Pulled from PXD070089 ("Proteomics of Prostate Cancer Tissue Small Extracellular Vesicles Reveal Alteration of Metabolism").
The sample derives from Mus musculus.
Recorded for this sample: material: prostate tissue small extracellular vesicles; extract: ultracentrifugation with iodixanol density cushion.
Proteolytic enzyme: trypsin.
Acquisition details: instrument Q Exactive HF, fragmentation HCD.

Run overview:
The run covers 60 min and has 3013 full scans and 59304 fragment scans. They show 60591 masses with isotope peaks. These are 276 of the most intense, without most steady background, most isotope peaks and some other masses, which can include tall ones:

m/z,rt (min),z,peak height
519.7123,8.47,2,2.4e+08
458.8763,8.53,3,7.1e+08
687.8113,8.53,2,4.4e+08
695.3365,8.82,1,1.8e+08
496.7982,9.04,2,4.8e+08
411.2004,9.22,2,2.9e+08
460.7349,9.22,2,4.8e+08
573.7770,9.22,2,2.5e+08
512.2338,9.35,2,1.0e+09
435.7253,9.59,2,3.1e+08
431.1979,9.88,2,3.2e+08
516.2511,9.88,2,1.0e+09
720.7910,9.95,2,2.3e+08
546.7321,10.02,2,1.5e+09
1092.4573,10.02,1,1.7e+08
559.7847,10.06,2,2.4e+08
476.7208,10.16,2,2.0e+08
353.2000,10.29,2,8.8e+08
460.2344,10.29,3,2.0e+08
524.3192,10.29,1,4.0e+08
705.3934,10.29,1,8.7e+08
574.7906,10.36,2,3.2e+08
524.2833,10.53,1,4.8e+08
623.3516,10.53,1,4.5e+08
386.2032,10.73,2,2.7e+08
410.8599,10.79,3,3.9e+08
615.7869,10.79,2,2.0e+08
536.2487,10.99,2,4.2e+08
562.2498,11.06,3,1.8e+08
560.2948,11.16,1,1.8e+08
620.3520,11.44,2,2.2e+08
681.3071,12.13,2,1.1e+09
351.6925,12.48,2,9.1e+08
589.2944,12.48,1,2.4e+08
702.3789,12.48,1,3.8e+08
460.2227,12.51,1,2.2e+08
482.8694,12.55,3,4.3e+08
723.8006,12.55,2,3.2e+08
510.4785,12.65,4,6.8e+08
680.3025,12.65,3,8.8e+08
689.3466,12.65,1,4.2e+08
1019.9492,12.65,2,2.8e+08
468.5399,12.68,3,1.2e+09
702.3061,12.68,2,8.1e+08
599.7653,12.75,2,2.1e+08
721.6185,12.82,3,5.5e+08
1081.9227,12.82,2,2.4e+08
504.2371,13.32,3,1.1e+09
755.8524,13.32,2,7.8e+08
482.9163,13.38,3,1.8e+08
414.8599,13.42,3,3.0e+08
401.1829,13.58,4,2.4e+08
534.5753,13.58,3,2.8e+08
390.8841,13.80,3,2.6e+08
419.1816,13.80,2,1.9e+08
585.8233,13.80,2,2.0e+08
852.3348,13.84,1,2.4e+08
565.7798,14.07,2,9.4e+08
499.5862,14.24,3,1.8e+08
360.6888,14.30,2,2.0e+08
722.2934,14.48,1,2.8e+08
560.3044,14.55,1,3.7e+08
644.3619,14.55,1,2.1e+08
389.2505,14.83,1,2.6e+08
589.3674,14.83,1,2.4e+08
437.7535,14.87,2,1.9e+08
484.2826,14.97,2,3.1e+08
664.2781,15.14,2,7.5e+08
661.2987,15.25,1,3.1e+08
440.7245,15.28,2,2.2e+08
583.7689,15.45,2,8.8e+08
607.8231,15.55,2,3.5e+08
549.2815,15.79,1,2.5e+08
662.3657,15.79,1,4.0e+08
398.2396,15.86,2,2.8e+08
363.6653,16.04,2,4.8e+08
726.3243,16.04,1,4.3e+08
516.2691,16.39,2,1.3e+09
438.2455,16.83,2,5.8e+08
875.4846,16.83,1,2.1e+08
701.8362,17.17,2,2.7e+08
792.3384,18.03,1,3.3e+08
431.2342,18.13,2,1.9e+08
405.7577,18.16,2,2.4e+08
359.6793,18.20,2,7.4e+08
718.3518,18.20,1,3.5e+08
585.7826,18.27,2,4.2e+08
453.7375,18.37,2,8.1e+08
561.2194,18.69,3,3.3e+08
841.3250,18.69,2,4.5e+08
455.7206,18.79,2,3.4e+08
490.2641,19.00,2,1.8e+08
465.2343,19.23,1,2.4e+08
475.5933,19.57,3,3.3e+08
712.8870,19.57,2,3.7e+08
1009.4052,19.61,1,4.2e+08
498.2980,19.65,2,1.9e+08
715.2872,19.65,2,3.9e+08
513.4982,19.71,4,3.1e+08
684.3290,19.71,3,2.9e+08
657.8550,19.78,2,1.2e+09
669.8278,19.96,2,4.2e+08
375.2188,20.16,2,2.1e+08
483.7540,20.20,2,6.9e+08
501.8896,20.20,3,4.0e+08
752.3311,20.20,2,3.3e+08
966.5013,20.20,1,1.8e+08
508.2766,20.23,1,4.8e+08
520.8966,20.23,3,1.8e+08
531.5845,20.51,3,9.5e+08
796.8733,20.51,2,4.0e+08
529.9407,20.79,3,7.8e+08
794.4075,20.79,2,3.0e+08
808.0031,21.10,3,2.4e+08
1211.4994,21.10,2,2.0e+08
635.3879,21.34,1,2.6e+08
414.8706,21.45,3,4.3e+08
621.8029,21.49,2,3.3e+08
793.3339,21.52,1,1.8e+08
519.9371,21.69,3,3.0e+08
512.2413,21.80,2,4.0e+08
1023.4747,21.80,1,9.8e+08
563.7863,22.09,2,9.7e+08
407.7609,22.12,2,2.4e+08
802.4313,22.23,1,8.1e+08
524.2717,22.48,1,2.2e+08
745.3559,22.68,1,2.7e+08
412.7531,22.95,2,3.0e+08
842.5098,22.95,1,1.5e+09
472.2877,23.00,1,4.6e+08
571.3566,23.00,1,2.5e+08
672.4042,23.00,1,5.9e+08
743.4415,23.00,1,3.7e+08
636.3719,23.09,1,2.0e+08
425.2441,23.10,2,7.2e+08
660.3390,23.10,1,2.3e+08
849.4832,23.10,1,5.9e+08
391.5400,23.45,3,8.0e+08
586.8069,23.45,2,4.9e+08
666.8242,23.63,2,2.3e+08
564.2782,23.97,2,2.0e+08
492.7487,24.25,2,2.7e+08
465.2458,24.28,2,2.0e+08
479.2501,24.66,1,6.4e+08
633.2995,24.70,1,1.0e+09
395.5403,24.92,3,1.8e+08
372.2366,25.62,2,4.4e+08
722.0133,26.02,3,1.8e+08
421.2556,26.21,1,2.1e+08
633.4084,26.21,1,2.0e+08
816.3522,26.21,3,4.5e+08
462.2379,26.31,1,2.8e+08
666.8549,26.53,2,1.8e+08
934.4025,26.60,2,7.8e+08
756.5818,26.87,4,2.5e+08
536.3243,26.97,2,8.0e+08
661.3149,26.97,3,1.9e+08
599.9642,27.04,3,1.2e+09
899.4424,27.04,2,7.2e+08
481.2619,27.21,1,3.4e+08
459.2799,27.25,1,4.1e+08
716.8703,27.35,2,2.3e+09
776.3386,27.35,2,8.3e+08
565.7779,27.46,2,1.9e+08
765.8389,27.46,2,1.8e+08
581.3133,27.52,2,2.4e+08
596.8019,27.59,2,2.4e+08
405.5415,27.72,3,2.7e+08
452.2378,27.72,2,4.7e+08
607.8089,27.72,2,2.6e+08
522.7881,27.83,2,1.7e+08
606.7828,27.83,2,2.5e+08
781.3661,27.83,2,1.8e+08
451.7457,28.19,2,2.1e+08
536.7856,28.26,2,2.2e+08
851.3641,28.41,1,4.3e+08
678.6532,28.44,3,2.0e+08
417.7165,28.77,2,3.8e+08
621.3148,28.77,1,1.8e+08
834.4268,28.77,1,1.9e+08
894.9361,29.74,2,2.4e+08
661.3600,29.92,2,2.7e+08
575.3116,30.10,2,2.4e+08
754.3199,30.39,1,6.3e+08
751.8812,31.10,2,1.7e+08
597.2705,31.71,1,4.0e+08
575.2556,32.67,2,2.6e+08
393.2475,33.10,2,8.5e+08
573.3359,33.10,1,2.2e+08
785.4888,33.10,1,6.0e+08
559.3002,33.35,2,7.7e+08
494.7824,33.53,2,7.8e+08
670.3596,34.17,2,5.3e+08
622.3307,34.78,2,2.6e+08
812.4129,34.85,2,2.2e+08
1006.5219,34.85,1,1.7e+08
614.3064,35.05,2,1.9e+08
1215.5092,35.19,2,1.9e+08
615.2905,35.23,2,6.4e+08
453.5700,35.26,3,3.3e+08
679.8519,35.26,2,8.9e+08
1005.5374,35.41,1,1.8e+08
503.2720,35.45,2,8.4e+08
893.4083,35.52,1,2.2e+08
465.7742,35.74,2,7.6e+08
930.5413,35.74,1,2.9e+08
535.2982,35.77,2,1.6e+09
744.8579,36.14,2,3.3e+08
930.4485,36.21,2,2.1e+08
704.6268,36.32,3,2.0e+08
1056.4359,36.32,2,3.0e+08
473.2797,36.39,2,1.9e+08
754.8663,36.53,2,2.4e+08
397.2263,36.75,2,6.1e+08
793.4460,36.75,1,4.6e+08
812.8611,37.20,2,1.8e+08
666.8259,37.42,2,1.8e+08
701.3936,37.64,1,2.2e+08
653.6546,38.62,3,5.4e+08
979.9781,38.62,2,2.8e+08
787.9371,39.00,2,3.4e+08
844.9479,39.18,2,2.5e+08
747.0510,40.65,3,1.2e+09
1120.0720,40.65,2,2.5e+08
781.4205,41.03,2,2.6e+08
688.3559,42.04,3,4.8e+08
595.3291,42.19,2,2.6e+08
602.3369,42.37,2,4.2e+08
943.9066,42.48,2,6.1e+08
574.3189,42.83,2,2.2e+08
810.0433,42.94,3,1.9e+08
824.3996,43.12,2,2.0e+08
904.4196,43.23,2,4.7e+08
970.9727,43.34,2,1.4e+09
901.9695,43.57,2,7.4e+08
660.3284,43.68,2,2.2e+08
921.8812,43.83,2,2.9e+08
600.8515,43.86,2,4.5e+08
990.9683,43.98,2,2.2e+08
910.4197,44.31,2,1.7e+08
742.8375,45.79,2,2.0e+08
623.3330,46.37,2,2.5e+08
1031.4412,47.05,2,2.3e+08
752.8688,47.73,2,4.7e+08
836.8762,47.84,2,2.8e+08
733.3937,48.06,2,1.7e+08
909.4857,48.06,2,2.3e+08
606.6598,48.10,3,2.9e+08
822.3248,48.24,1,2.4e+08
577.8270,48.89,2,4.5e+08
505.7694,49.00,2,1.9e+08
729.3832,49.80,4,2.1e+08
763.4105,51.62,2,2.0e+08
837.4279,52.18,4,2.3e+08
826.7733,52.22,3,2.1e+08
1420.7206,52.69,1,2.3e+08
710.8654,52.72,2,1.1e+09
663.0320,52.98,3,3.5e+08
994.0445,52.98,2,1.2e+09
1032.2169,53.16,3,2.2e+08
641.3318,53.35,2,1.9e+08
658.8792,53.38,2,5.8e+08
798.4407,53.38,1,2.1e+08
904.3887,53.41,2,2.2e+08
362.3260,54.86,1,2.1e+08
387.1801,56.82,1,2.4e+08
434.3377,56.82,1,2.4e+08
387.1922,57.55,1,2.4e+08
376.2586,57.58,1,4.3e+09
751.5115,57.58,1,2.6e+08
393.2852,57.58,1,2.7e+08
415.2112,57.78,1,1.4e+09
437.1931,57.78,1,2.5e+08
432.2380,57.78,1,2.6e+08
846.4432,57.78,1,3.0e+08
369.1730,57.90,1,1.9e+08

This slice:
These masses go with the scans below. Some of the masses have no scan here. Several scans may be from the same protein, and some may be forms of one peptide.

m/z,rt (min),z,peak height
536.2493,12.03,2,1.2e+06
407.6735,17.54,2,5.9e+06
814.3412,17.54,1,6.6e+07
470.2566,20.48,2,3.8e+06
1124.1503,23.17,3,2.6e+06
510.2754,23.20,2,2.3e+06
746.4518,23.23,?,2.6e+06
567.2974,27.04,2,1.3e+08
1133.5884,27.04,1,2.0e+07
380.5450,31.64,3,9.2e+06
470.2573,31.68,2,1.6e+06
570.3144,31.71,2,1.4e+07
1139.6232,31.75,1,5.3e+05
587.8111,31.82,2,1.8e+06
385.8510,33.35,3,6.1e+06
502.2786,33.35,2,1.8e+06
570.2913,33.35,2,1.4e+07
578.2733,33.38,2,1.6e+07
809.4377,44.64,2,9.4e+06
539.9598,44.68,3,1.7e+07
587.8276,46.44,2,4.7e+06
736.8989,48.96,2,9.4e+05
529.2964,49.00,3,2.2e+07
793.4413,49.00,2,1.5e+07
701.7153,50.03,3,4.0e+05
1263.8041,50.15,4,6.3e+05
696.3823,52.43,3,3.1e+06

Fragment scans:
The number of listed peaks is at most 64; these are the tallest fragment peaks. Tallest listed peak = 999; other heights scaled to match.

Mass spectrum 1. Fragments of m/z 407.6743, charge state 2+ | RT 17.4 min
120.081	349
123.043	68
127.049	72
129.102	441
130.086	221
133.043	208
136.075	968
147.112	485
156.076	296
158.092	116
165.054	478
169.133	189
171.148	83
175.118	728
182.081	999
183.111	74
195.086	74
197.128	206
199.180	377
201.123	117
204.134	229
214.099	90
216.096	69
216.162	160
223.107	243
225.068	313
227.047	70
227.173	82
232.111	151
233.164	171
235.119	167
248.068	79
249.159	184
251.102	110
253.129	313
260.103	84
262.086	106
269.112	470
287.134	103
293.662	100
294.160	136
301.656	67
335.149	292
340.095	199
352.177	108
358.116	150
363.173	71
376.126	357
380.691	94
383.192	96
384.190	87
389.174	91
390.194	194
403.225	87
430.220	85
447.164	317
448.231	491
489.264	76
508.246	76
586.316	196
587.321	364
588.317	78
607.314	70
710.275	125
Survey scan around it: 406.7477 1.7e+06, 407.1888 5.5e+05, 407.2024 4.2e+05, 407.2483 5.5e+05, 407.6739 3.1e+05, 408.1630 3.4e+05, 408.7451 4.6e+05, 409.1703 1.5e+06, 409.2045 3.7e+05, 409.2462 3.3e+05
Labelled peaks:
ion	m/z
a1	133.043
immonium Y	136.075
y1	182.081
b2	248.068
y2-18	251.102
y2	269.112
internal SQA	287.134
b3-18	358.116
b3	376.126
b4	447.164
Interpretation: C[Carbamidomethyl]SQAVSY - 95%
From: Mucin-2 (Fcgbpl1, E9PVG8)

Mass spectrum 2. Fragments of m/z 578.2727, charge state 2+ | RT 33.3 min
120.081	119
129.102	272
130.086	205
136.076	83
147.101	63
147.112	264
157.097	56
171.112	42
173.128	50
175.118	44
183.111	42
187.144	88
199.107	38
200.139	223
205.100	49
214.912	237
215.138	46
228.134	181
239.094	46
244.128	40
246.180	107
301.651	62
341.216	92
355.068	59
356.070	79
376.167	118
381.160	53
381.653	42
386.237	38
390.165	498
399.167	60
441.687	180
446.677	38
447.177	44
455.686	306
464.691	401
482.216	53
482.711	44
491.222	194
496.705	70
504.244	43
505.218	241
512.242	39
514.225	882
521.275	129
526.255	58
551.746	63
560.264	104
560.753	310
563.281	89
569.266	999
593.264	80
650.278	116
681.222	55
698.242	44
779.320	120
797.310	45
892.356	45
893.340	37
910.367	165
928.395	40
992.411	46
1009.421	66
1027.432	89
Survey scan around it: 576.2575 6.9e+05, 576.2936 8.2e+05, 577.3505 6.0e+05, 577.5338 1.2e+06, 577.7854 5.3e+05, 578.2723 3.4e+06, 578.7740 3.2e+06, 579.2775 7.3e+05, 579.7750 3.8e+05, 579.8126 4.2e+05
Labelled peaks:
ion	m/z
y1-18	129.102
y1-17	130.086
y1	147.112
a2	200.139
b2	228.134
y2	246.180
b3	341.216
y7-18^2	399.167
y9-18^2	512.242
y5	563.281
prec-18^2	569.266
b5	593.264
b6	650.278
y6-18	698.242
b7	779.320
y7-18	797.310
b8-18	892.356
b8-17	893.340
b8	910.367
y8	928.395
b9-17	992.411
b9	1009.421
Interpretation: NLLVDGEMVK with a calcium ion in place of two protons (+37.947 Da); the site is not settled - 90%
From: Mucin-2 (Fcgbpl1, E9PVG8)

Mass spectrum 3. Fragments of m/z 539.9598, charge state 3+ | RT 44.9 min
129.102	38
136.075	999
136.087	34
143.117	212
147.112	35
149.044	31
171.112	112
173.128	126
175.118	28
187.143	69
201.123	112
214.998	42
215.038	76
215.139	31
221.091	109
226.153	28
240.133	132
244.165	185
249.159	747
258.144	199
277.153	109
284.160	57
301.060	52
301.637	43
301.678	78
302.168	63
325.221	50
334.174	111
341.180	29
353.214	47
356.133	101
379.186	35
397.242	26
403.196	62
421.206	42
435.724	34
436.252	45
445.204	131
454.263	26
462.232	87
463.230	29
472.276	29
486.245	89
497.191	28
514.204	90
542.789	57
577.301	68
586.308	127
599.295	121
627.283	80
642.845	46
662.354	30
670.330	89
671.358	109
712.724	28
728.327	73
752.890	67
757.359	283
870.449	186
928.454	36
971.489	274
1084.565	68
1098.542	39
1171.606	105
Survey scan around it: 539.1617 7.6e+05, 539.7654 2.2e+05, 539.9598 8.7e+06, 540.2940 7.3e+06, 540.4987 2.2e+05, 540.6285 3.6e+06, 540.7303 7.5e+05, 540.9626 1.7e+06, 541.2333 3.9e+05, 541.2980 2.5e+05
Labelled peaks:
ion	m/z
y1-18	129.102
immonium Y	136.075
internal GL-28	143.117
y1	147.112
internal GL	171.112
internal LS-28	173.128
internal LT-28	187.143
internal LS	201.123
internal LT	215.139
internal YG	221.091
y2-18	226.153
internal GLS-18	240.133
y2	244.165
a2	249.159
internal GLS	258.144
b2	277.153
internal SLT-18	284.160
internal SLT	302.168
b3	334.174
internal HW[Dioxidation]	356.133
y6^2	379.186
internal YGLS	421.206
y7^2	435.724
y3-17	445.204
y3	462.232
y8^2	486.245
internal SAHW[Dioxidation]	514.204
y9^2	542.789
y10-18^2	577.301
y10^2	586.308
y4	599.295
y11^2	642.845
y12-18^2	662.354
y5	670.330
y12^2	671.358
y13^2	752.890
y6	757.359
y7	870.449
y8	971.489
y9	1084.565
y10	1171.606
Interpretation: IYGLSLTLSAHW[Dioxidation]PK - 90%
From: Mucin-2 (Fcgbpl1, E9PVG8)

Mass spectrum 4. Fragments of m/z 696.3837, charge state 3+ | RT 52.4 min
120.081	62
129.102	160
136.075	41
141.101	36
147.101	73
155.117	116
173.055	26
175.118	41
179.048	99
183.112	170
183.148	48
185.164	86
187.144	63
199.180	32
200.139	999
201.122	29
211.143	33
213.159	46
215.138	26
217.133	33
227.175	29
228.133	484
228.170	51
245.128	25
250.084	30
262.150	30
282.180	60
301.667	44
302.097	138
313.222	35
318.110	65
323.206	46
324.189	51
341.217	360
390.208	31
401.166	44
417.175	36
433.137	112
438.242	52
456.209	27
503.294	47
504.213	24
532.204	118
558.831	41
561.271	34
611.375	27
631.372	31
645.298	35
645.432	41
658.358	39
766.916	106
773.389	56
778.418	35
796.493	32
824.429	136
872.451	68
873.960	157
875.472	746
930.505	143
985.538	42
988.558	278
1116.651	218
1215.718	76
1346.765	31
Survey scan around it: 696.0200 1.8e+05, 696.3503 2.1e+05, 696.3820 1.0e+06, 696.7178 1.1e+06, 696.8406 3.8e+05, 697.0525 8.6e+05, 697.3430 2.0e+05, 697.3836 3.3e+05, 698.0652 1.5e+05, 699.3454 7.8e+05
Labelled peaks:
ion	m/z
immonium F	120.081
internal DG	173.055
y1	175.118
internal LP-28	183.148
internal LV-28	185.164
internal LL-28	199.180
a2	200.139
internal LP	211.143
internal LV	213.159
internal LL	227.175
b2	228.133
internal VK	228.170
y2-17	245.128
y2	262.150
internal DGE	302.097
a3	313.222
internal GEM	318.110
b3-18	323.206
b3-17	324.189
b3	341.217
y3	390.208
internal VDGE	401.166
internal DGEM	433.137
y7^2	438.242
y4	503.294
y9^2	558.831
y13^2	766.916
y6	778.418
y14^2	824.429
y15^2	873.960
y7	875.472
y16^2	930.505
y8	988.558
y9	1116.651
y10	1215.718
y11	1346.765
Interpretation: NLLVDGEMVKLPFQLQSR - 99%
From: Mucin-2 (Fcgbpl1, E9PVG8)

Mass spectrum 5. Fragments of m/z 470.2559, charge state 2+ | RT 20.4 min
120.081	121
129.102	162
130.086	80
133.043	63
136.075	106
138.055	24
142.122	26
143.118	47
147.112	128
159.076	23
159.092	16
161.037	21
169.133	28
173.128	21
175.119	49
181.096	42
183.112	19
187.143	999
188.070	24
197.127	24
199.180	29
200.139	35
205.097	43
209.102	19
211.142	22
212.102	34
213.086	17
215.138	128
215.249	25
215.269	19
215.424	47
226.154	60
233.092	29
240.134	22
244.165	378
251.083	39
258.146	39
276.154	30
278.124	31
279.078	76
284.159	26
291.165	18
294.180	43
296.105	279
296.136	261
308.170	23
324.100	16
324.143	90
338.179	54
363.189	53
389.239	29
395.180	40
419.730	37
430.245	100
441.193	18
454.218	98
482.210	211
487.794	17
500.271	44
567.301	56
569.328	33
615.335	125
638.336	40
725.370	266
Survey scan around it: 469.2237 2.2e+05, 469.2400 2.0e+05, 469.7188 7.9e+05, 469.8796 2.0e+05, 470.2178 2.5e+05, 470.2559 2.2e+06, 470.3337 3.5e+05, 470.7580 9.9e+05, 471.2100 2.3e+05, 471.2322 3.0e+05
Labelled peaks:
ion	m/z
y1-18	129.102
y1-17	130.086
y1	147.112
internal SA	159.076
immonium W	159.092
a2	187.143
b2-18	197.127
internal AH	209.102
b2	215.138
y2-18	226.154
y2	244.165
internal SAH-18	278.124
internal SAH	296.136
internal HW	324.143
y6^2	363.189
internal AHW	395.180
y7^2	419.730
y3	430.245
internal SAHW	482.210
y4	567.301
y5	638.336
y6	725.370
Interpretation: TLSAHWPK - 99%
From: Mucin-2 (Fcgbpl1, E9PVG8)

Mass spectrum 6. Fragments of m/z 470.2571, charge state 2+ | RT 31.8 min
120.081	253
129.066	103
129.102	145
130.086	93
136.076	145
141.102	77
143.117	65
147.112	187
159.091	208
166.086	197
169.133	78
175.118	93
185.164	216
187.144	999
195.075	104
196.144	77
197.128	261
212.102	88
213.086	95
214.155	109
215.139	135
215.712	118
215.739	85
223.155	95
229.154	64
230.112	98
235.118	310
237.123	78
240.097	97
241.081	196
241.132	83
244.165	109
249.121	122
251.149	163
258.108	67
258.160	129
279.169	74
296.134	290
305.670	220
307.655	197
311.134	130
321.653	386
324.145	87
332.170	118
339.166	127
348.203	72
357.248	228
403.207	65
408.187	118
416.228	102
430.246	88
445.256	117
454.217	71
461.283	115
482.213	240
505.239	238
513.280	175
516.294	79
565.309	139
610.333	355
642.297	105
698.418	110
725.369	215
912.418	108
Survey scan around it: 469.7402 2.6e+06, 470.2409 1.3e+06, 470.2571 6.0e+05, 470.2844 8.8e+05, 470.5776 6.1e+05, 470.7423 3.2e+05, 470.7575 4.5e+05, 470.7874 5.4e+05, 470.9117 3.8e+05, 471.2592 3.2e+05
Same precursor as scan 5, but 11 min later. Shared peaks include scan 5's b2, y1, y2, y3 and y6.
Labelled peaks:
ion	m/z
y1-18	129.102
y1-17	130.086
y1	147.112
immonium W	159.091
a2	187.144
b2-18	197.128
b2	215.139
y2	244.165
internal SAH	296.134
y3	430.246
internal SAHW	482.213
y6	725.369
Interpretation: TLSAHWPK - 50%
From: Mucin-2 (Fcgbpl1, E9PVG8), if the peptide is right

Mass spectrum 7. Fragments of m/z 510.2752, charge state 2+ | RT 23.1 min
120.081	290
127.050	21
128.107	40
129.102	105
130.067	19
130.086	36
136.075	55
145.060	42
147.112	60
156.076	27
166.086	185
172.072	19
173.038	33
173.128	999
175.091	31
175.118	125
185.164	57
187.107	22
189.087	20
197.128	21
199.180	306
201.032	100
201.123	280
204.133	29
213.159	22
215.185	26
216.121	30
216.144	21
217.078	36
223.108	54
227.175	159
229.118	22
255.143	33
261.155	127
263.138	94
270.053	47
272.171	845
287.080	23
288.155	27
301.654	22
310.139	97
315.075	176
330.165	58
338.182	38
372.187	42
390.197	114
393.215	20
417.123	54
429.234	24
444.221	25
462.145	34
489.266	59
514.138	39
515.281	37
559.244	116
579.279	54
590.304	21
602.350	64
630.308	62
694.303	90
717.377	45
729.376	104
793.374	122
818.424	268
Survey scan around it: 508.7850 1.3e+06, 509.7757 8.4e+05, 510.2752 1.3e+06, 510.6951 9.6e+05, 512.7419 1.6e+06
Labelled peaks:
ion	m/z
y1-18	129.102
y1-17	130.086
y1	147.112
a2	199.180
b2	227.175
y3	393.215
y5-64	515.281
y5	579.279
y6-64	630.308
y6	694.303
y7-64	729.376
y7	793.374
Interpretation: LLVDGEM[Oxidation]VK - 85%
From: Mucin-2 (Fcgbpl1, E9PVG8)

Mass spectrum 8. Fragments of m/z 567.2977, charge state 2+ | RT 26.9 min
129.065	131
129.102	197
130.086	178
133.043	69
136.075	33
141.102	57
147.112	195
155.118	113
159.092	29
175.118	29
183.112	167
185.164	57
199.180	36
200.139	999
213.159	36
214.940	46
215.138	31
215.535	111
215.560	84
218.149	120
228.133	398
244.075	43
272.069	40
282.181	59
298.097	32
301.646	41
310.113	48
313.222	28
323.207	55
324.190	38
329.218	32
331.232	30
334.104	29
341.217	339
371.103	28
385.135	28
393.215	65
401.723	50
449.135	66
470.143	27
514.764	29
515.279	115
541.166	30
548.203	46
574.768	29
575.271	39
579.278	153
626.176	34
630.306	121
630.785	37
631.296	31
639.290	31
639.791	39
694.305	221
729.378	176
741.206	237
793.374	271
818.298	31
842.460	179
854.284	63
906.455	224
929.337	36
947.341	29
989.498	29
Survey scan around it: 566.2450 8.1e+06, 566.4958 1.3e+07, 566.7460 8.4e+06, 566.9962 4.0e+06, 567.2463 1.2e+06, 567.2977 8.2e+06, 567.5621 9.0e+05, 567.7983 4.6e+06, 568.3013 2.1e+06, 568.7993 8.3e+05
Compared with scan 7, the neutral mass is about 114.04 Da heavier. Recurring here: that scan's y1, y3, y5, y6 and y7. Shifted by that mass: that scan's b2 to 341.217 (b3 here).
Labelled peaks:
ion	m/z
y1-18	129.102
y1-17	130.086
y1	147.112
internal LV-28	185.164
a2	200.139
internal LV	213.159
b2	228.133
a3	313.222
b3-18	323.207
b3-17	324.190
y3-64	329.218
internal GEM[Oxidation]	334.104
b3	341.217
y3	393.215
internal DGEM[Oxidation]	449.135
y5-64	515.279
y5	579.278
y6-64	630.306
y6	694.305
y7-64	729.378
y7	793.374
y8-64	842.460
y8	906.455
Interpretation: NLLVDGEM[Oxidation]VK - 99%
From: Mucin-2 (Fcgbpl1, E9PVG8)

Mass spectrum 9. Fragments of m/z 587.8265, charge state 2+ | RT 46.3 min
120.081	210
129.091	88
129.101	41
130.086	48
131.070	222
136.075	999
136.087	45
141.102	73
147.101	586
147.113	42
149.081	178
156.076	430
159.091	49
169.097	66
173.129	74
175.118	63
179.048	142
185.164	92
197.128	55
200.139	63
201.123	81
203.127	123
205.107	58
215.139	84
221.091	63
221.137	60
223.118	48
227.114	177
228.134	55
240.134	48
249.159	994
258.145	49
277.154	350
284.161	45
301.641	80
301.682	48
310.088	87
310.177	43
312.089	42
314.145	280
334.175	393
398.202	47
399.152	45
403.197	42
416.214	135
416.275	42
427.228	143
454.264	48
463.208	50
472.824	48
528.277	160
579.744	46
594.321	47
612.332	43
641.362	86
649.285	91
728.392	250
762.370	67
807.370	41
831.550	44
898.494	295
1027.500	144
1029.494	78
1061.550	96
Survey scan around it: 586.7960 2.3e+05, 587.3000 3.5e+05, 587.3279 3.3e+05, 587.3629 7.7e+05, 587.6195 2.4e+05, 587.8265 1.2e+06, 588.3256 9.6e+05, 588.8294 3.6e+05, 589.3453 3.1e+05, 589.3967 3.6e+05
Relative to scan 3, this peptide measures about 443.22 Da lighter. Shared peaks include that scan's b2 and b3. Shifted by that mass: that scan's y4 to 156.076 (y1 here), y5 to 227.114 (y2 here), y6 to 314.145 (y3 here), y7 to 427.228 (y4 here), y8 to 528.277 (y5 here).
Labelled peaks:
ion	m/z
immonium Y	136.075
y1	156.076
internal LS-28	173.129
internal LT-18	197.128
internal LS	201.123
internal LT	215.139
internal YG	221.091
y2	227.114
internal GLS-18	240.134
a2	249.159
internal GLS	258.145
b2	277.154
y3	314.145
b3	334.175
y4	427.228
y5	528.277
y6	641.362
y7	728.392
y9	898.494
y10	1061.550
Interpretation: IYGLSLTLSAH - 99%
From: Mucin-2 (Fcgbpl1, E9PVG8)

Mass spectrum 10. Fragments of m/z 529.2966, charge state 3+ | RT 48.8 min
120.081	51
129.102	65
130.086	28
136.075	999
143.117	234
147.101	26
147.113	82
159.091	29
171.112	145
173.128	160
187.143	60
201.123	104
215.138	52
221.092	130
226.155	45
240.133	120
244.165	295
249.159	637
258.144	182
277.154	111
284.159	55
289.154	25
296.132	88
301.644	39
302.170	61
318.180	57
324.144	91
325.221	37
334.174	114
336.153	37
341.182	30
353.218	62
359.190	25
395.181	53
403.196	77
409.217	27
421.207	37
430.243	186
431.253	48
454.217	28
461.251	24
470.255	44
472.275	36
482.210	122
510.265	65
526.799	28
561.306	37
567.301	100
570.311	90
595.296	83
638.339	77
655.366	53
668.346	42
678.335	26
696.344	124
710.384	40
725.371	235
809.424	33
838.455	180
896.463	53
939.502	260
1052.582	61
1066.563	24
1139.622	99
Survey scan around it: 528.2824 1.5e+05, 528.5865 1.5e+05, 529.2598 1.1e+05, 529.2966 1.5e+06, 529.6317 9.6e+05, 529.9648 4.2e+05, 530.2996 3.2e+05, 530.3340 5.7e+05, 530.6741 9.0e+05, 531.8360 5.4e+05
Compared with scan 3, the neutral mass is about 31.99 Da lighter. Shared peaks include scan 3's b2, b3, y1 and y2. Shifted by that mass: that scan's y3 to 430.243, y4 to 567.301, y5 to 638.339, y6 to 725.371, y7 to 838.455.
Labelled peaks:
ion	m/z
y1-18	129.102
y1-17	130.086
immonium Y	136.075
internal GL-28	143.117
y1	147.113
immonium W	159.091
internal GL	171.112
internal LS-28	173.128
internal LT-28	187.143
internal LS	201.123
internal LT	215.138
internal YG	221.092
y2-18	226.155
internal GLS-18	240.133
y2	244.165
a2	249.159
internal GLS	258.144
b2	277.154
internal SLT-18	284.159
internal SAH	296.132
internal SLT	302.170
internal HW	324.144
b3	334.174
internal AHW	395.181
internal LSAH	409.217
internal YGLS	421.207
y3	430.243
y8-18^2	461.251
y8^2	470.255
internal SAHW	482.210
y9^2	526.799
y10-18^2	561.306
y4	567.301
y10^2	570.311
y5	638.339
y12^2	655.366
y6	725.371
y7	838.455
y8	939.502
y9	1052.582
y10	1139.622
Interpretation: IYGLSLTLSAHWPK - 99%
From: Mucin-2 (Fcgbpl1, E9PVG8)

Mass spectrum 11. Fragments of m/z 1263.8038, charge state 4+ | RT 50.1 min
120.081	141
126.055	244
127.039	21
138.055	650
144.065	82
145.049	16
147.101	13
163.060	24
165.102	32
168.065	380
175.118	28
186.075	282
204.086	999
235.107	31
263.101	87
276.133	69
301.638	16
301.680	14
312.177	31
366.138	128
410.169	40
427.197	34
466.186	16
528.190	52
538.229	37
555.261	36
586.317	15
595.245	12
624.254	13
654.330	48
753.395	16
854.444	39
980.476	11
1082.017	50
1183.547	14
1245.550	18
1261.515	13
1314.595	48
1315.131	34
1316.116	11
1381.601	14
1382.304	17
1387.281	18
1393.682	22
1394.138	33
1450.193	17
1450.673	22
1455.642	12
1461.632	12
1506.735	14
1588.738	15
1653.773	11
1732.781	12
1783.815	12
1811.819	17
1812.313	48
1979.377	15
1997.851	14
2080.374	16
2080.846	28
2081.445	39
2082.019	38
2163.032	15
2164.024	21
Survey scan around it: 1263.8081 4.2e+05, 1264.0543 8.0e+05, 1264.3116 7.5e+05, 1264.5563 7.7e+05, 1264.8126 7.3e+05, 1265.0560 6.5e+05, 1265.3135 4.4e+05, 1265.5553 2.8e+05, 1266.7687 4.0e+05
Labelled peaks: -
Interpretation: unassigned

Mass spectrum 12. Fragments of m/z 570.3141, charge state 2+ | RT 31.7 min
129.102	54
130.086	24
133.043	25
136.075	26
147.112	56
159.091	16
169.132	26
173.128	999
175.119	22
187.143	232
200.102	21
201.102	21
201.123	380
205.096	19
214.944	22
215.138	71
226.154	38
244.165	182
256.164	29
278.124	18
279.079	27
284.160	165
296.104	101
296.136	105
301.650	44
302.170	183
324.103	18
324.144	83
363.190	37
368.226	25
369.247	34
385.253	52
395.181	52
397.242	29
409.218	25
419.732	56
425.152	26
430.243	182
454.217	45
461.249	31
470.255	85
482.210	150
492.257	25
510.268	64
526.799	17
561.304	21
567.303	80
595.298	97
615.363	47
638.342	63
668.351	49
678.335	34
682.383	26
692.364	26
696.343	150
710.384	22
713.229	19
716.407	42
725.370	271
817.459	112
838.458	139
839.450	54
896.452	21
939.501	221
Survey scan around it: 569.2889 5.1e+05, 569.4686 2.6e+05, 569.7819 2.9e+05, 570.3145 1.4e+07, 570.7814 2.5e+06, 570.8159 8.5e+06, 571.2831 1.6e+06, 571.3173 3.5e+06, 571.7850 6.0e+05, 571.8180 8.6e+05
Relative to scan 5, this peptide measures about 200.12 Da heavier. Shared peaks include scan 5's y1, y2, y3, y4, y5, y6, y6^2 and y7^2.
Labelled peaks:
ion	m/z
y1-18	129.102
y1-17	130.086
y1	147.112
immonium W	159.091
a2	173.128
internal LT-28	187.143
b2	201.123
internal LT	215.138
y2-18	226.154
y2	244.165
internal SAH-18	278.124
b3-18	284.160
internal SAH	296.136
b3	302.170
internal HW	324.144
y6^2	363.190
internal AHW	395.181
b4-18	397.242
internal LSAH	409.218
y7^2	419.732
y3	430.243
y8-18^2	461.249
y8^2	470.255
internal SAHW	482.210
y9^2	526.799
prec-18^2	561.304
y4	567.303
y5	638.342
a7	682.383
b7-18	692.364
b7	710.384
y6	725.370
y7	838.458
b8	896.452
y8	939.501
Interpretation: SLTLSAHWPK - 99%
From: Mucin-2 (Fcgbpl1, E9PVG8)

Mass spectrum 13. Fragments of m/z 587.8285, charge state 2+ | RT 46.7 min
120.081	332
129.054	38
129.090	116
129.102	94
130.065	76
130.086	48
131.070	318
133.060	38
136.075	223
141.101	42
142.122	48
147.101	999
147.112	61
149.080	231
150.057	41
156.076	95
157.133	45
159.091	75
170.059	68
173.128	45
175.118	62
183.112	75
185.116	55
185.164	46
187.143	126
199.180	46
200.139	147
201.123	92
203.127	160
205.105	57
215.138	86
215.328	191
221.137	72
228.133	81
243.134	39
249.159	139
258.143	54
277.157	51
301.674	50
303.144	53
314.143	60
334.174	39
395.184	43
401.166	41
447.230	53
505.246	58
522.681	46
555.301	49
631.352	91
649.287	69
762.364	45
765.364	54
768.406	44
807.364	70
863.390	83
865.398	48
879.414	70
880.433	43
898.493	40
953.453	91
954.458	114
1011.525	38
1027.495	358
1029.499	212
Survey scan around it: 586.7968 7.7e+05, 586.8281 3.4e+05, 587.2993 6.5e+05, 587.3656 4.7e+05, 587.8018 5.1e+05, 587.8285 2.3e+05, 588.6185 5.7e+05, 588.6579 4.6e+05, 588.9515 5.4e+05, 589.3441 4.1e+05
Same neutral mass and time as scan 9, whose b2, b3, y3 and y9 are here too. So it is probably the same peptide, though this scan can't settle it alone.
Labelled peaks: -
Interpretation: no peptide assigned

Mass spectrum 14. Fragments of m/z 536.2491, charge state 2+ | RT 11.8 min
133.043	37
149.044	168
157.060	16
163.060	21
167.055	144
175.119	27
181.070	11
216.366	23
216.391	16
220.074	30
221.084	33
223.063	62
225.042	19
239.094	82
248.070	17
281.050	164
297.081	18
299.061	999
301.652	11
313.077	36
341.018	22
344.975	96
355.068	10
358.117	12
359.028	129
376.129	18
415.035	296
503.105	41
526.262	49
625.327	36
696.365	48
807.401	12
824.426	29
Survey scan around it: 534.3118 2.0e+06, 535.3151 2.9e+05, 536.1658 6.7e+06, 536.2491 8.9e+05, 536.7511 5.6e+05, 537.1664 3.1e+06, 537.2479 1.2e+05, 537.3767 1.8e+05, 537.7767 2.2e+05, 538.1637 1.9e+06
Against scan 1, the neutral mass is about 257.15 Da heavier. Recurring here: that scan's b2 and b3. Moved by the same mass: that scan's y2 to 526.262 (y4 here).
Labelled peaks:
ion	m/z
a1	133.043
y1	175.119
a2	220.074
b2	248.070
b3-18	358.117
b3	376.129
y4	526.262
y5	625.327
y6	696.365
y7-17	807.401
y7	824.426
Interpretation: C[Carbamidomethyl]SQAVSYTR - 90%
From: Mucin-2 (Fcgbpl1, E9PVG8)

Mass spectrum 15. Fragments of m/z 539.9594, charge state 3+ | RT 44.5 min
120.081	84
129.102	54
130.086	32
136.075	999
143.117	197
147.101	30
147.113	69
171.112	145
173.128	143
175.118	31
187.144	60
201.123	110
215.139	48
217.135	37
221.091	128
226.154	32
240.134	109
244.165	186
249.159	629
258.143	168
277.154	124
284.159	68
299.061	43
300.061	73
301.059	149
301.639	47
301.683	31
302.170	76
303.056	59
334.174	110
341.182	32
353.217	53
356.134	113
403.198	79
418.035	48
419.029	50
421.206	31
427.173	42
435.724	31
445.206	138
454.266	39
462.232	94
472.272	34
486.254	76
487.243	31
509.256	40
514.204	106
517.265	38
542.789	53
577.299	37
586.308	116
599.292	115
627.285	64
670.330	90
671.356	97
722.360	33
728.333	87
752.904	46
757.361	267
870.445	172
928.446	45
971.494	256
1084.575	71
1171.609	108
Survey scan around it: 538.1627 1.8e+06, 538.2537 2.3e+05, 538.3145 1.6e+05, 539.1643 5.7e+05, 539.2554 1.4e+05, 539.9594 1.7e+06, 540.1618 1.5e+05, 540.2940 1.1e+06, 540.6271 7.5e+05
Same precursor as scan 3 and at about the same time. The peaks in common include that scan's y7^2, y8, y8^2, y9, y9^2, y10, y10^2 and y12^2.
Labelled peaks:
ion	m/z
y1-18	129.102
y1-17	130.086
immonium Y	136.075
internal GL-28	143.117
y1	147.113
internal GL	171.112
internal LS-28	173.128
internal LT-28	187.144
internal LS	201.123
internal LT	215.139
internal YG	221.091
y2-18	226.154
internal GLS-18	240.134
y2	244.165
a2	249.159
internal GLS	258.143
b2	277.154
internal SLT-18	284.159
internal SLT	302.170
b3	334.174
internal HW[Dioxidation]	356.134
internal YGLS	421.206
internal AHW[Dioxidation]	427.173
y7^2	435.724
y3-17	445.206
y3	462.232
y8^2	486.254
internal SAHW[Dioxidation]	514.204
y9^2	542.789
y10-18^2	577.299
y10^2	586.308
y4	599.292
y5	670.330
y12^2	671.356
y6	757.361
y7	870.445
y8	971.494
y9	1084.575
y10	1171.609
Interpretation: IYGLSLTLSAHW[Dioxidation]PK - 90%
From: Mucin-2 (Fcgbpl1, E9PVG8)

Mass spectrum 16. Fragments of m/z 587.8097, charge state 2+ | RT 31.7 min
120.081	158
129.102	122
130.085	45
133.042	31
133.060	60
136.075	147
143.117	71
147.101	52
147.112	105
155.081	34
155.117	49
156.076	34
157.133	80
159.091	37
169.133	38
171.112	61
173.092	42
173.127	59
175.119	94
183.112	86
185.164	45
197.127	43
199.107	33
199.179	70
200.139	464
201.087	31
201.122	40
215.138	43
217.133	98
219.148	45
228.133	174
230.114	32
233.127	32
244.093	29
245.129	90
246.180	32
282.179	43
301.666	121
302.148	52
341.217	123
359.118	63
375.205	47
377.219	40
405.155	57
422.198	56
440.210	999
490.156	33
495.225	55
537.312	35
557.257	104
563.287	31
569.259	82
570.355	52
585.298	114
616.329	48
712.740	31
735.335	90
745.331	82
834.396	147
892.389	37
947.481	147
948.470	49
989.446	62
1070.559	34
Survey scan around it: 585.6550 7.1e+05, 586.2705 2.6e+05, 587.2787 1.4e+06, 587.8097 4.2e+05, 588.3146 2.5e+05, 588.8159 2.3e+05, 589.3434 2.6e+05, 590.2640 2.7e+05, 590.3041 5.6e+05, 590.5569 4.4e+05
Labelled peaks:
ion	m/z
y1-18	129.102
y1-17	130.085
y1	147.112
a2	200.139
b2	228.133
y2	246.180
b3	341.217
internal D[Carbamidomethyl]GE	359.118
y3	377.219
internal D[Carbamidomethyl]GEM	490.156
y5	563.287
y6	735.335
y7	834.396
y8	947.481
Interpretation: NLLVD[Carbamidomethyl]GEMVK - 45%; or NLLVDGE[Carbamidomethyl]MVK - 25%
The site of the modification is ambiguous.
From: Mucin-2 (Fcgbpl1, E9PVG8), if the peptide is right

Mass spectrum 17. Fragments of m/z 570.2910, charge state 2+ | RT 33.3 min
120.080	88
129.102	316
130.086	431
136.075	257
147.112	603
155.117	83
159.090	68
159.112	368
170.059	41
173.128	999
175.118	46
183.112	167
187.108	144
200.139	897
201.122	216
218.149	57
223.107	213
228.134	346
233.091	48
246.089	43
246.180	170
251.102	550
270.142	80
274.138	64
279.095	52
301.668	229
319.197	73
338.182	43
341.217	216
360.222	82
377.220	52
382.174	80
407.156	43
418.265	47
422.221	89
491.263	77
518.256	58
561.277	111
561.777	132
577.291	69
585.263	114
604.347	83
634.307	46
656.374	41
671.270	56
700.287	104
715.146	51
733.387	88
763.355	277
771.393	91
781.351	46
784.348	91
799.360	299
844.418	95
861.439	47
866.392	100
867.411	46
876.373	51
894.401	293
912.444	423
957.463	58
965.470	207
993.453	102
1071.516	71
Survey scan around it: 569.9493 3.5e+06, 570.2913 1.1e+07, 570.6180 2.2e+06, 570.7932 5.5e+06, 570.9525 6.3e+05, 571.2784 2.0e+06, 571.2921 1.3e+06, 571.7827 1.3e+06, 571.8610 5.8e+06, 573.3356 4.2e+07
Against scan 8, this peptide measures about 5.99 Da heavier. The peaks in common include that scan's b2, b3 and y1. Shifted by that mass: scan 8's y5 to 585.263, y6 to 700.287, y7 to 799.360, y8 to 912.444.
Labelled peaks:
ion	m/z
y1-18	129.102
y1-17	130.086
y1	147.112
a2	200.139
b2	228.134
y2	246.180
b3	341.217
y3	377.220
prec-17^2	561.777
y5	585.263
y6	700.287
b7	763.355
y7-18	781.351
y7	799.360
b8	894.401
y8	912.444
Interpretation: NLLVDGEMVK with a sodium ion in place of a proton (+21.982 Da); the site is not settled - 90%
From: Mucin-2 (Fcgbpl1, E9PVG8)

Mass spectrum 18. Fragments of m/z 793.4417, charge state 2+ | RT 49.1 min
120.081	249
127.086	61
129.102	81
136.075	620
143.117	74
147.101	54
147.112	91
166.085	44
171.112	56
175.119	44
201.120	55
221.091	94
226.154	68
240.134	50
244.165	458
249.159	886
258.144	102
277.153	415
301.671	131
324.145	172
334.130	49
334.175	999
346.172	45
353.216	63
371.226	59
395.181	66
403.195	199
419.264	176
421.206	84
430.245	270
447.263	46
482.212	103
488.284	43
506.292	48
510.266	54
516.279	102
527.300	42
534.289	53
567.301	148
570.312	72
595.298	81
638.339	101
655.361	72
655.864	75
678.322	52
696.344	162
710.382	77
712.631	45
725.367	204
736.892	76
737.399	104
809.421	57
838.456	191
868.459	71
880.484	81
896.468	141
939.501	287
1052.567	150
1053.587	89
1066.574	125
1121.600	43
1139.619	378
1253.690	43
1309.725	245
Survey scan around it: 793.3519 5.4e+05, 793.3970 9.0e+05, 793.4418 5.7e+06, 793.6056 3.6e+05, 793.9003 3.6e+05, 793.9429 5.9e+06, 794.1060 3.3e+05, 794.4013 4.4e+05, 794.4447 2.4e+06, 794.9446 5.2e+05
The same neutral mass as scan 10, at another charge and at about the same time. Shared peaks include that scan's y4, y5, y6, y7, y8, y10, y10^2 and y12^2.
Labelled peaks:
ion	m/z
y1-18	129.102
immonium Y	136.075
internal GL-28	143.117
y1	147.112
internal GL	171.112
internal YG	221.091
y2-18	226.154
internal GLS-18	240.134
y2	244.165
a2	249.159
internal GLS	258.144
b2	277.153
internal HW	324.145
b3	334.175
internal GLSL	371.226
internal AHW	395.181
a4	419.264
internal YGLS	421.206
y3	430.245
b4	447.263
internal SAHW	482.212
a5	506.292
b5-18	516.279
b5	534.289
y4	567.301
y10^2	570.312
y5	638.339
y12^2	655.361
y12^2 13C	655.864
y6	725.367
y13^2	736.892
y13^2 13C	737.399
y7	838.456
y8	939.501
y10-18	1121.600
y10	1139.619
y12	1309.725
Interpretation: IYGLSLTLSAHWPK - 99%
From: Mucin-2 (Fcgbpl1, E9PVG8)

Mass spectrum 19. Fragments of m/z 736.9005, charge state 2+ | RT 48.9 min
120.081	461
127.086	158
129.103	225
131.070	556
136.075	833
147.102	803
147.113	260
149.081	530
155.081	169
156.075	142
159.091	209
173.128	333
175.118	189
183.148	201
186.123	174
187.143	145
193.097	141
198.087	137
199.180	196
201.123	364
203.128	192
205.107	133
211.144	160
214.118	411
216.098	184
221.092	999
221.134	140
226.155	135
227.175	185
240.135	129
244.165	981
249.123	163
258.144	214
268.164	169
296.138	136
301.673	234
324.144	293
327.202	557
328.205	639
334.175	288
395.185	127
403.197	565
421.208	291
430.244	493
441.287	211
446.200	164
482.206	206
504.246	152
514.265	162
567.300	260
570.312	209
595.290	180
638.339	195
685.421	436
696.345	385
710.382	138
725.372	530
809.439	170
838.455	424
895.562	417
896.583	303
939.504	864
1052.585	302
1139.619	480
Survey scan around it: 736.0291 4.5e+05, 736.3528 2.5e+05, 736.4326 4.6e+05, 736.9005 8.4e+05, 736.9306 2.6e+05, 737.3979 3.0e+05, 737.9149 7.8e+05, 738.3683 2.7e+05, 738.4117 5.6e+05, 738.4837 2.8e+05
Compared with scan 10, this peptide measures about 113.08 Da lighter. Shared peaks include that scan's y4, y5, y6, y7, y8, y9, y10 and y10^2. Shifted by that mass: that scan's b3 to 221.092 (b2 here).
Labelled peaks:
ion	m/z
y1-18	129.103
immonium Y	136.075
y1	147.113
immonium W	159.091
internal LS-28	173.128
a2	193.097
internal LS	201.123
b2	221.092
y2-18	226.155
internal GLS-18	240.135
y2	244.165
internal GLS	258.144
internal HW	324.144
b3	334.175
b4-18	403.197
b4	421.208
y3	430.244
y4	567.300
y10^2	570.312
y5	638.339
y6	725.372
y7	838.455
y8	939.504
y9	1052.585
y10	1139.619
Interpretation: YGLSLTLSAHWPK - 99%
From: Mucin-2 (Fcgbpl1, E9PVG8)

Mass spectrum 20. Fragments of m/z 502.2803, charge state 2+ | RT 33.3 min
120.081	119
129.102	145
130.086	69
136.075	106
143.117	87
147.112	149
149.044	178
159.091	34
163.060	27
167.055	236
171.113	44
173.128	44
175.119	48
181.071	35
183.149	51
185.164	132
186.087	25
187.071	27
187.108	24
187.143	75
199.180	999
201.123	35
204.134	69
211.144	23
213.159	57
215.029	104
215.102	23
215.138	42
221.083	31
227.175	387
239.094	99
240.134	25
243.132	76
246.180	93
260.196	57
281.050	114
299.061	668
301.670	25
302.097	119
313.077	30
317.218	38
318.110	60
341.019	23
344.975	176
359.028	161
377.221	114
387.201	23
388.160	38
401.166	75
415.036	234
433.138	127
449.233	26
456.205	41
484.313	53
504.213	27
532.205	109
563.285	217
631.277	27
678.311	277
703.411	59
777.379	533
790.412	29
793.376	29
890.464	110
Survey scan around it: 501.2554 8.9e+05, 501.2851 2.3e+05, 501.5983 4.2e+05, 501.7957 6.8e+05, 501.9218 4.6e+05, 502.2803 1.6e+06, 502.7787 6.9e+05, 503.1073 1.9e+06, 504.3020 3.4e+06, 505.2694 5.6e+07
Against scan 7, this peptide measures about 15.99 Da lighter. Shared peaks include scan 7's b2 and y1. Shifted by that mass: that scan's y3 to 377.221, y5 to 563.285, y6 to 678.311, y7 to 777.379.
Labelled peaks:
ion	m/z
y1-18	129.102
y1-17	130.086
y1	147.112
internal LV-28	185.164
internal GE	187.071
internal VD-28	187.108
a2	199.180
internal LV	213.159
internal VD	215.102
b2	227.175
y2	246.180
internal DGE	302.097
internal GEM	318.110
y3	377.221
internal VDGE	401.166
internal DGEM	433.138
y5	563.285
y6	678.311
y7	777.379
y8	890.464
Interpretation: LLVDGEMVK - 99%
From: Mucin-2 (Fcgbpl1, E9PVG8)

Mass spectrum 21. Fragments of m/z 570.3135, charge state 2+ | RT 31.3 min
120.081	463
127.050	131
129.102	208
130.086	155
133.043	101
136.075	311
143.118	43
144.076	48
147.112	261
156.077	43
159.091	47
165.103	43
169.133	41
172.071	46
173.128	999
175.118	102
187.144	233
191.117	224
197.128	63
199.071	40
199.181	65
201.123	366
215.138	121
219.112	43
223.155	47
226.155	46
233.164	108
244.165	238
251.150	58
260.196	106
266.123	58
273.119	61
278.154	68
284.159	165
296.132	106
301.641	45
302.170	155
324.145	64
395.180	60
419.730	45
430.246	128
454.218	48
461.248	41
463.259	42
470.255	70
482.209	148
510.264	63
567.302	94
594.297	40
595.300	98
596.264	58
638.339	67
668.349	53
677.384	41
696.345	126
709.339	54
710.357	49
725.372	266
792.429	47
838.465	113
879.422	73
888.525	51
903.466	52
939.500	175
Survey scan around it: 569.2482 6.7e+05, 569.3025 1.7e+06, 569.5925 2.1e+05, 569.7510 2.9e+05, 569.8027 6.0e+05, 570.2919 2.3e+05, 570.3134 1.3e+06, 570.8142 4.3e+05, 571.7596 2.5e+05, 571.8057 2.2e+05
Same precursor as scan 12 and at about the same time. The peaks in common include that scan's y2, y3, y4, y5, y6, y7^2, y8 and y8^2.
Labelled peaks:
ion	m/z
y1-18	129.102
y1-17	130.086
y1	147.112
immonium W	159.091
a2	173.128
internal LT-28	187.144
internal LT-18	197.128
b2	201.123
internal LT	215.138
y2-18	226.155
y2	244.165
b3-18	284.159
internal SAH	296.132
b3	302.170
internal HW	324.145
internal AHW	395.180
y7^2	419.730
y3	430.246
y8-18^2	461.248
y8^2	470.255
y4	567.302
y5	638.339
y6	725.372
y8	939.500
Interpretation: SLTLSAHWPK - 99%
From: Mucin-2 (Fcgbpl1, E9PVG8)

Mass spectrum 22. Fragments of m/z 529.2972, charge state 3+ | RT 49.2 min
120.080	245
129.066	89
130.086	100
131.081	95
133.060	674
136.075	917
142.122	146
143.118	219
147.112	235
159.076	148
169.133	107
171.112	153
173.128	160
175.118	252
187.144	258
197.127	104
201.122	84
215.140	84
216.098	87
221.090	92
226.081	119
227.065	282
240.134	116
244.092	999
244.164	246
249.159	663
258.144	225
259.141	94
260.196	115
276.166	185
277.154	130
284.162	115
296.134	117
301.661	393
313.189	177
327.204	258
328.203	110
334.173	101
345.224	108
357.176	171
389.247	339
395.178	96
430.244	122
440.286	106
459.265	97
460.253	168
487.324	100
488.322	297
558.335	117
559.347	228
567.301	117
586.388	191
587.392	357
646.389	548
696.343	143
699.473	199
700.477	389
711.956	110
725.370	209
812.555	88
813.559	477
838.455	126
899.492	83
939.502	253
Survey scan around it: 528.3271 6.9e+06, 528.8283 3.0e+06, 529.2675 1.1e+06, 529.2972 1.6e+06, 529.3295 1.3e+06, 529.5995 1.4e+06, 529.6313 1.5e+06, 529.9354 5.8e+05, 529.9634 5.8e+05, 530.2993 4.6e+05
The same neutral mass as scan 18, at another charge and at about the same time. Shared peaks include that scan's b3, y1, y2, y3, y4, y6, y7 and y8.
Labelled peaks:
ion	m/z
y1-17	130.086
immonium Y	136.075
y1	147.112
internal GLS-18	240.134
y2	244.164
a2	249.159
internal GLS	258.144
b2-18	259.141
b2	277.154
internal SAH	296.134
b3	334.173
internal AHW	395.178
y3	430.244
y4	567.301
y6	725.370
y7	838.455
y8	939.502
Interpretation: IYGLSLTLSAHWPK - 99%
From: Mucin-2 (Fcgbpl1, E9PVG8)
Apparently also in the isolation window: DQLIVNLLK, charge 2, m/z 528.33; its peaks: b2 244.092, y2 260.196, b3 357.176, y4 487.324, y5 586.388, y6 699.473, y7 812.555

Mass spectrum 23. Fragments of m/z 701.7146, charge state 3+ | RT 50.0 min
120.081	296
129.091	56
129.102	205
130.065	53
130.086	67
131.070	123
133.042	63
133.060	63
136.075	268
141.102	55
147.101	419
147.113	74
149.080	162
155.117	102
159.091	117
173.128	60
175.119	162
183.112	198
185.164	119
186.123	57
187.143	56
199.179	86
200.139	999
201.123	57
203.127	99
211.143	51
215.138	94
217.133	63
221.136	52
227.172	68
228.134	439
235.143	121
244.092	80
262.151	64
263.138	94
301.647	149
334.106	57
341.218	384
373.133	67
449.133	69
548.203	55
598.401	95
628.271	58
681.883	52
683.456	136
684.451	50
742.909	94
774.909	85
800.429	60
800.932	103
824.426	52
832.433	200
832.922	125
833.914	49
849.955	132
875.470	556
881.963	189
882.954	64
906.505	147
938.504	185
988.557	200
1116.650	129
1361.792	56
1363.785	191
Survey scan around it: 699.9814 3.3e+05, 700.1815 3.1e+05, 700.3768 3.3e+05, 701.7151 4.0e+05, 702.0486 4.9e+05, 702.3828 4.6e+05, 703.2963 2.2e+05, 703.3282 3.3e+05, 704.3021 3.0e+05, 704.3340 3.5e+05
Compared with scan 4, this peptide measures about 15.99 Da heavier. Shared peaks include scan 4's b2, b3, y1, y2, y7, y8 and y9. Shifted by that mass, divided by the ion's charge: scan 4's y13^2 to 774.909, y14^2 to 832.433, y15^2 to 881.963, y16^2 to 938.504.
Labelled peaks:
ion	m/z
immonium F	120.081
y1	175.119
a2	200.139
internal LP	211.143
b2	228.134
y2	262.151
internal GEM[Oxidation]	334.106
b3	341.218
internal DGEM[Oxidation]	449.133
y11^2	681.883
y13-64^2	742.909
y13^2	774.909
y14-64^2	800.429
b14^2	800.932
y14^2	832.433
y7	875.470
y15^2	881.963
y16-64^2	906.505
y16^2	938.504
y8	988.557
y9	1116.650
Interpretation: NLLVDGEM[Oxidation]VKLPFQLQSR - 99%
From: Mucin-2 (Fcgbpl1, E9PVG8)

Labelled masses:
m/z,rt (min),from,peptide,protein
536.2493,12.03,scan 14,C[Carbamidomethyl]SQAVSYTR,Fcgbpl1
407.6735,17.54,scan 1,C[Carbamidomethyl]SQAVSY,Fcgbpl1
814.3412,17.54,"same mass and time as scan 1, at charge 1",C[Carbamidomethyl]SQAVSY,Fcgbpl1
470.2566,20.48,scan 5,TLSAHWPK,Fcgbpl1
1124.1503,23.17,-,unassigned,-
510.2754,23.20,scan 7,LLVDGEM[Oxidation]VK,Fcgbpl1
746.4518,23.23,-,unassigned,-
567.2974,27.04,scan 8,NLLVDGEM[Oxidation]VK,Fcgbpl1
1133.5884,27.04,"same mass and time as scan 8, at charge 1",NLLVDGEM[Oxidation]VK,Fcgbpl1
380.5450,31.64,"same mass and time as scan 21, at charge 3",SLTLSAHWPK,Fcgbpl1
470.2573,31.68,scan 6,TLSAHWPK (uncertain),"Fcgbpl1, if the peptide is right"
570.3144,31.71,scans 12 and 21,SLTLSAHWPK,Fcgbpl1
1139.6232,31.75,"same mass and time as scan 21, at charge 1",SLTLSAHWPK,Fcgbpl1
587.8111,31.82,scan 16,NLLVD[Carbamidomethyl]GEMVK (only a guess),"Fcgbpl1, if the peptide is right"
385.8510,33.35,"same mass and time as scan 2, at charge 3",NLLVDGEMVK + a calcium ion in place of two protons (+37.947 Da) (site open),Fcgbpl1
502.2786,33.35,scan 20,LLVDGEMVK,Fcgbpl1
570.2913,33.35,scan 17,"NLLVDGEMVK plus a sodium ion in place of a proton (+21.982 Da), site not determined",Fcgbpl1
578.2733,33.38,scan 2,NLLVDGEMVK + a calcium ion in place of two protons (+37.947 Da) (site open),Fcgbpl1
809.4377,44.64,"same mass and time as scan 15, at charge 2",IYGLSLTLSAHW[Dioxidation]PK,Fcgbpl1
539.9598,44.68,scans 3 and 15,IYGLSLTLSAHW[Dioxidation]PK,Fcgbpl1
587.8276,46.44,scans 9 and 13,IYGLSLTLSAH,Fcgbpl1
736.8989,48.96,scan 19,YGLSLTLSAHWPK,Fcgbpl1
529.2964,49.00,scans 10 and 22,IYGLSLTLSAHWPK,Fcgbpl1
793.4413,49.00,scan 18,IYGLSLTLSAHWPK,Fcgbpl1
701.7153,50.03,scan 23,NLLVDGEM[Oxidation]VKLPFQLQSR,Fcgbpl1
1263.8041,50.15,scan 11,unassigned,-
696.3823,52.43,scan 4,NLLVDGEMVKLPFQLQSR,Fcgbpl1

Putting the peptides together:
- Scans 1, 2, 3, 4, 5, 7, 8, 9, 10, 12, 14, 15, 17, 18, 19, 20, 21, 22 and 23: 10 peptides of Mucin-2 (Fcgbpl1, E9PVG8). These scans cover residues 1701-1709 and 1715-1746 of its 2581 residues. Scans 6 and 16 may belong here too.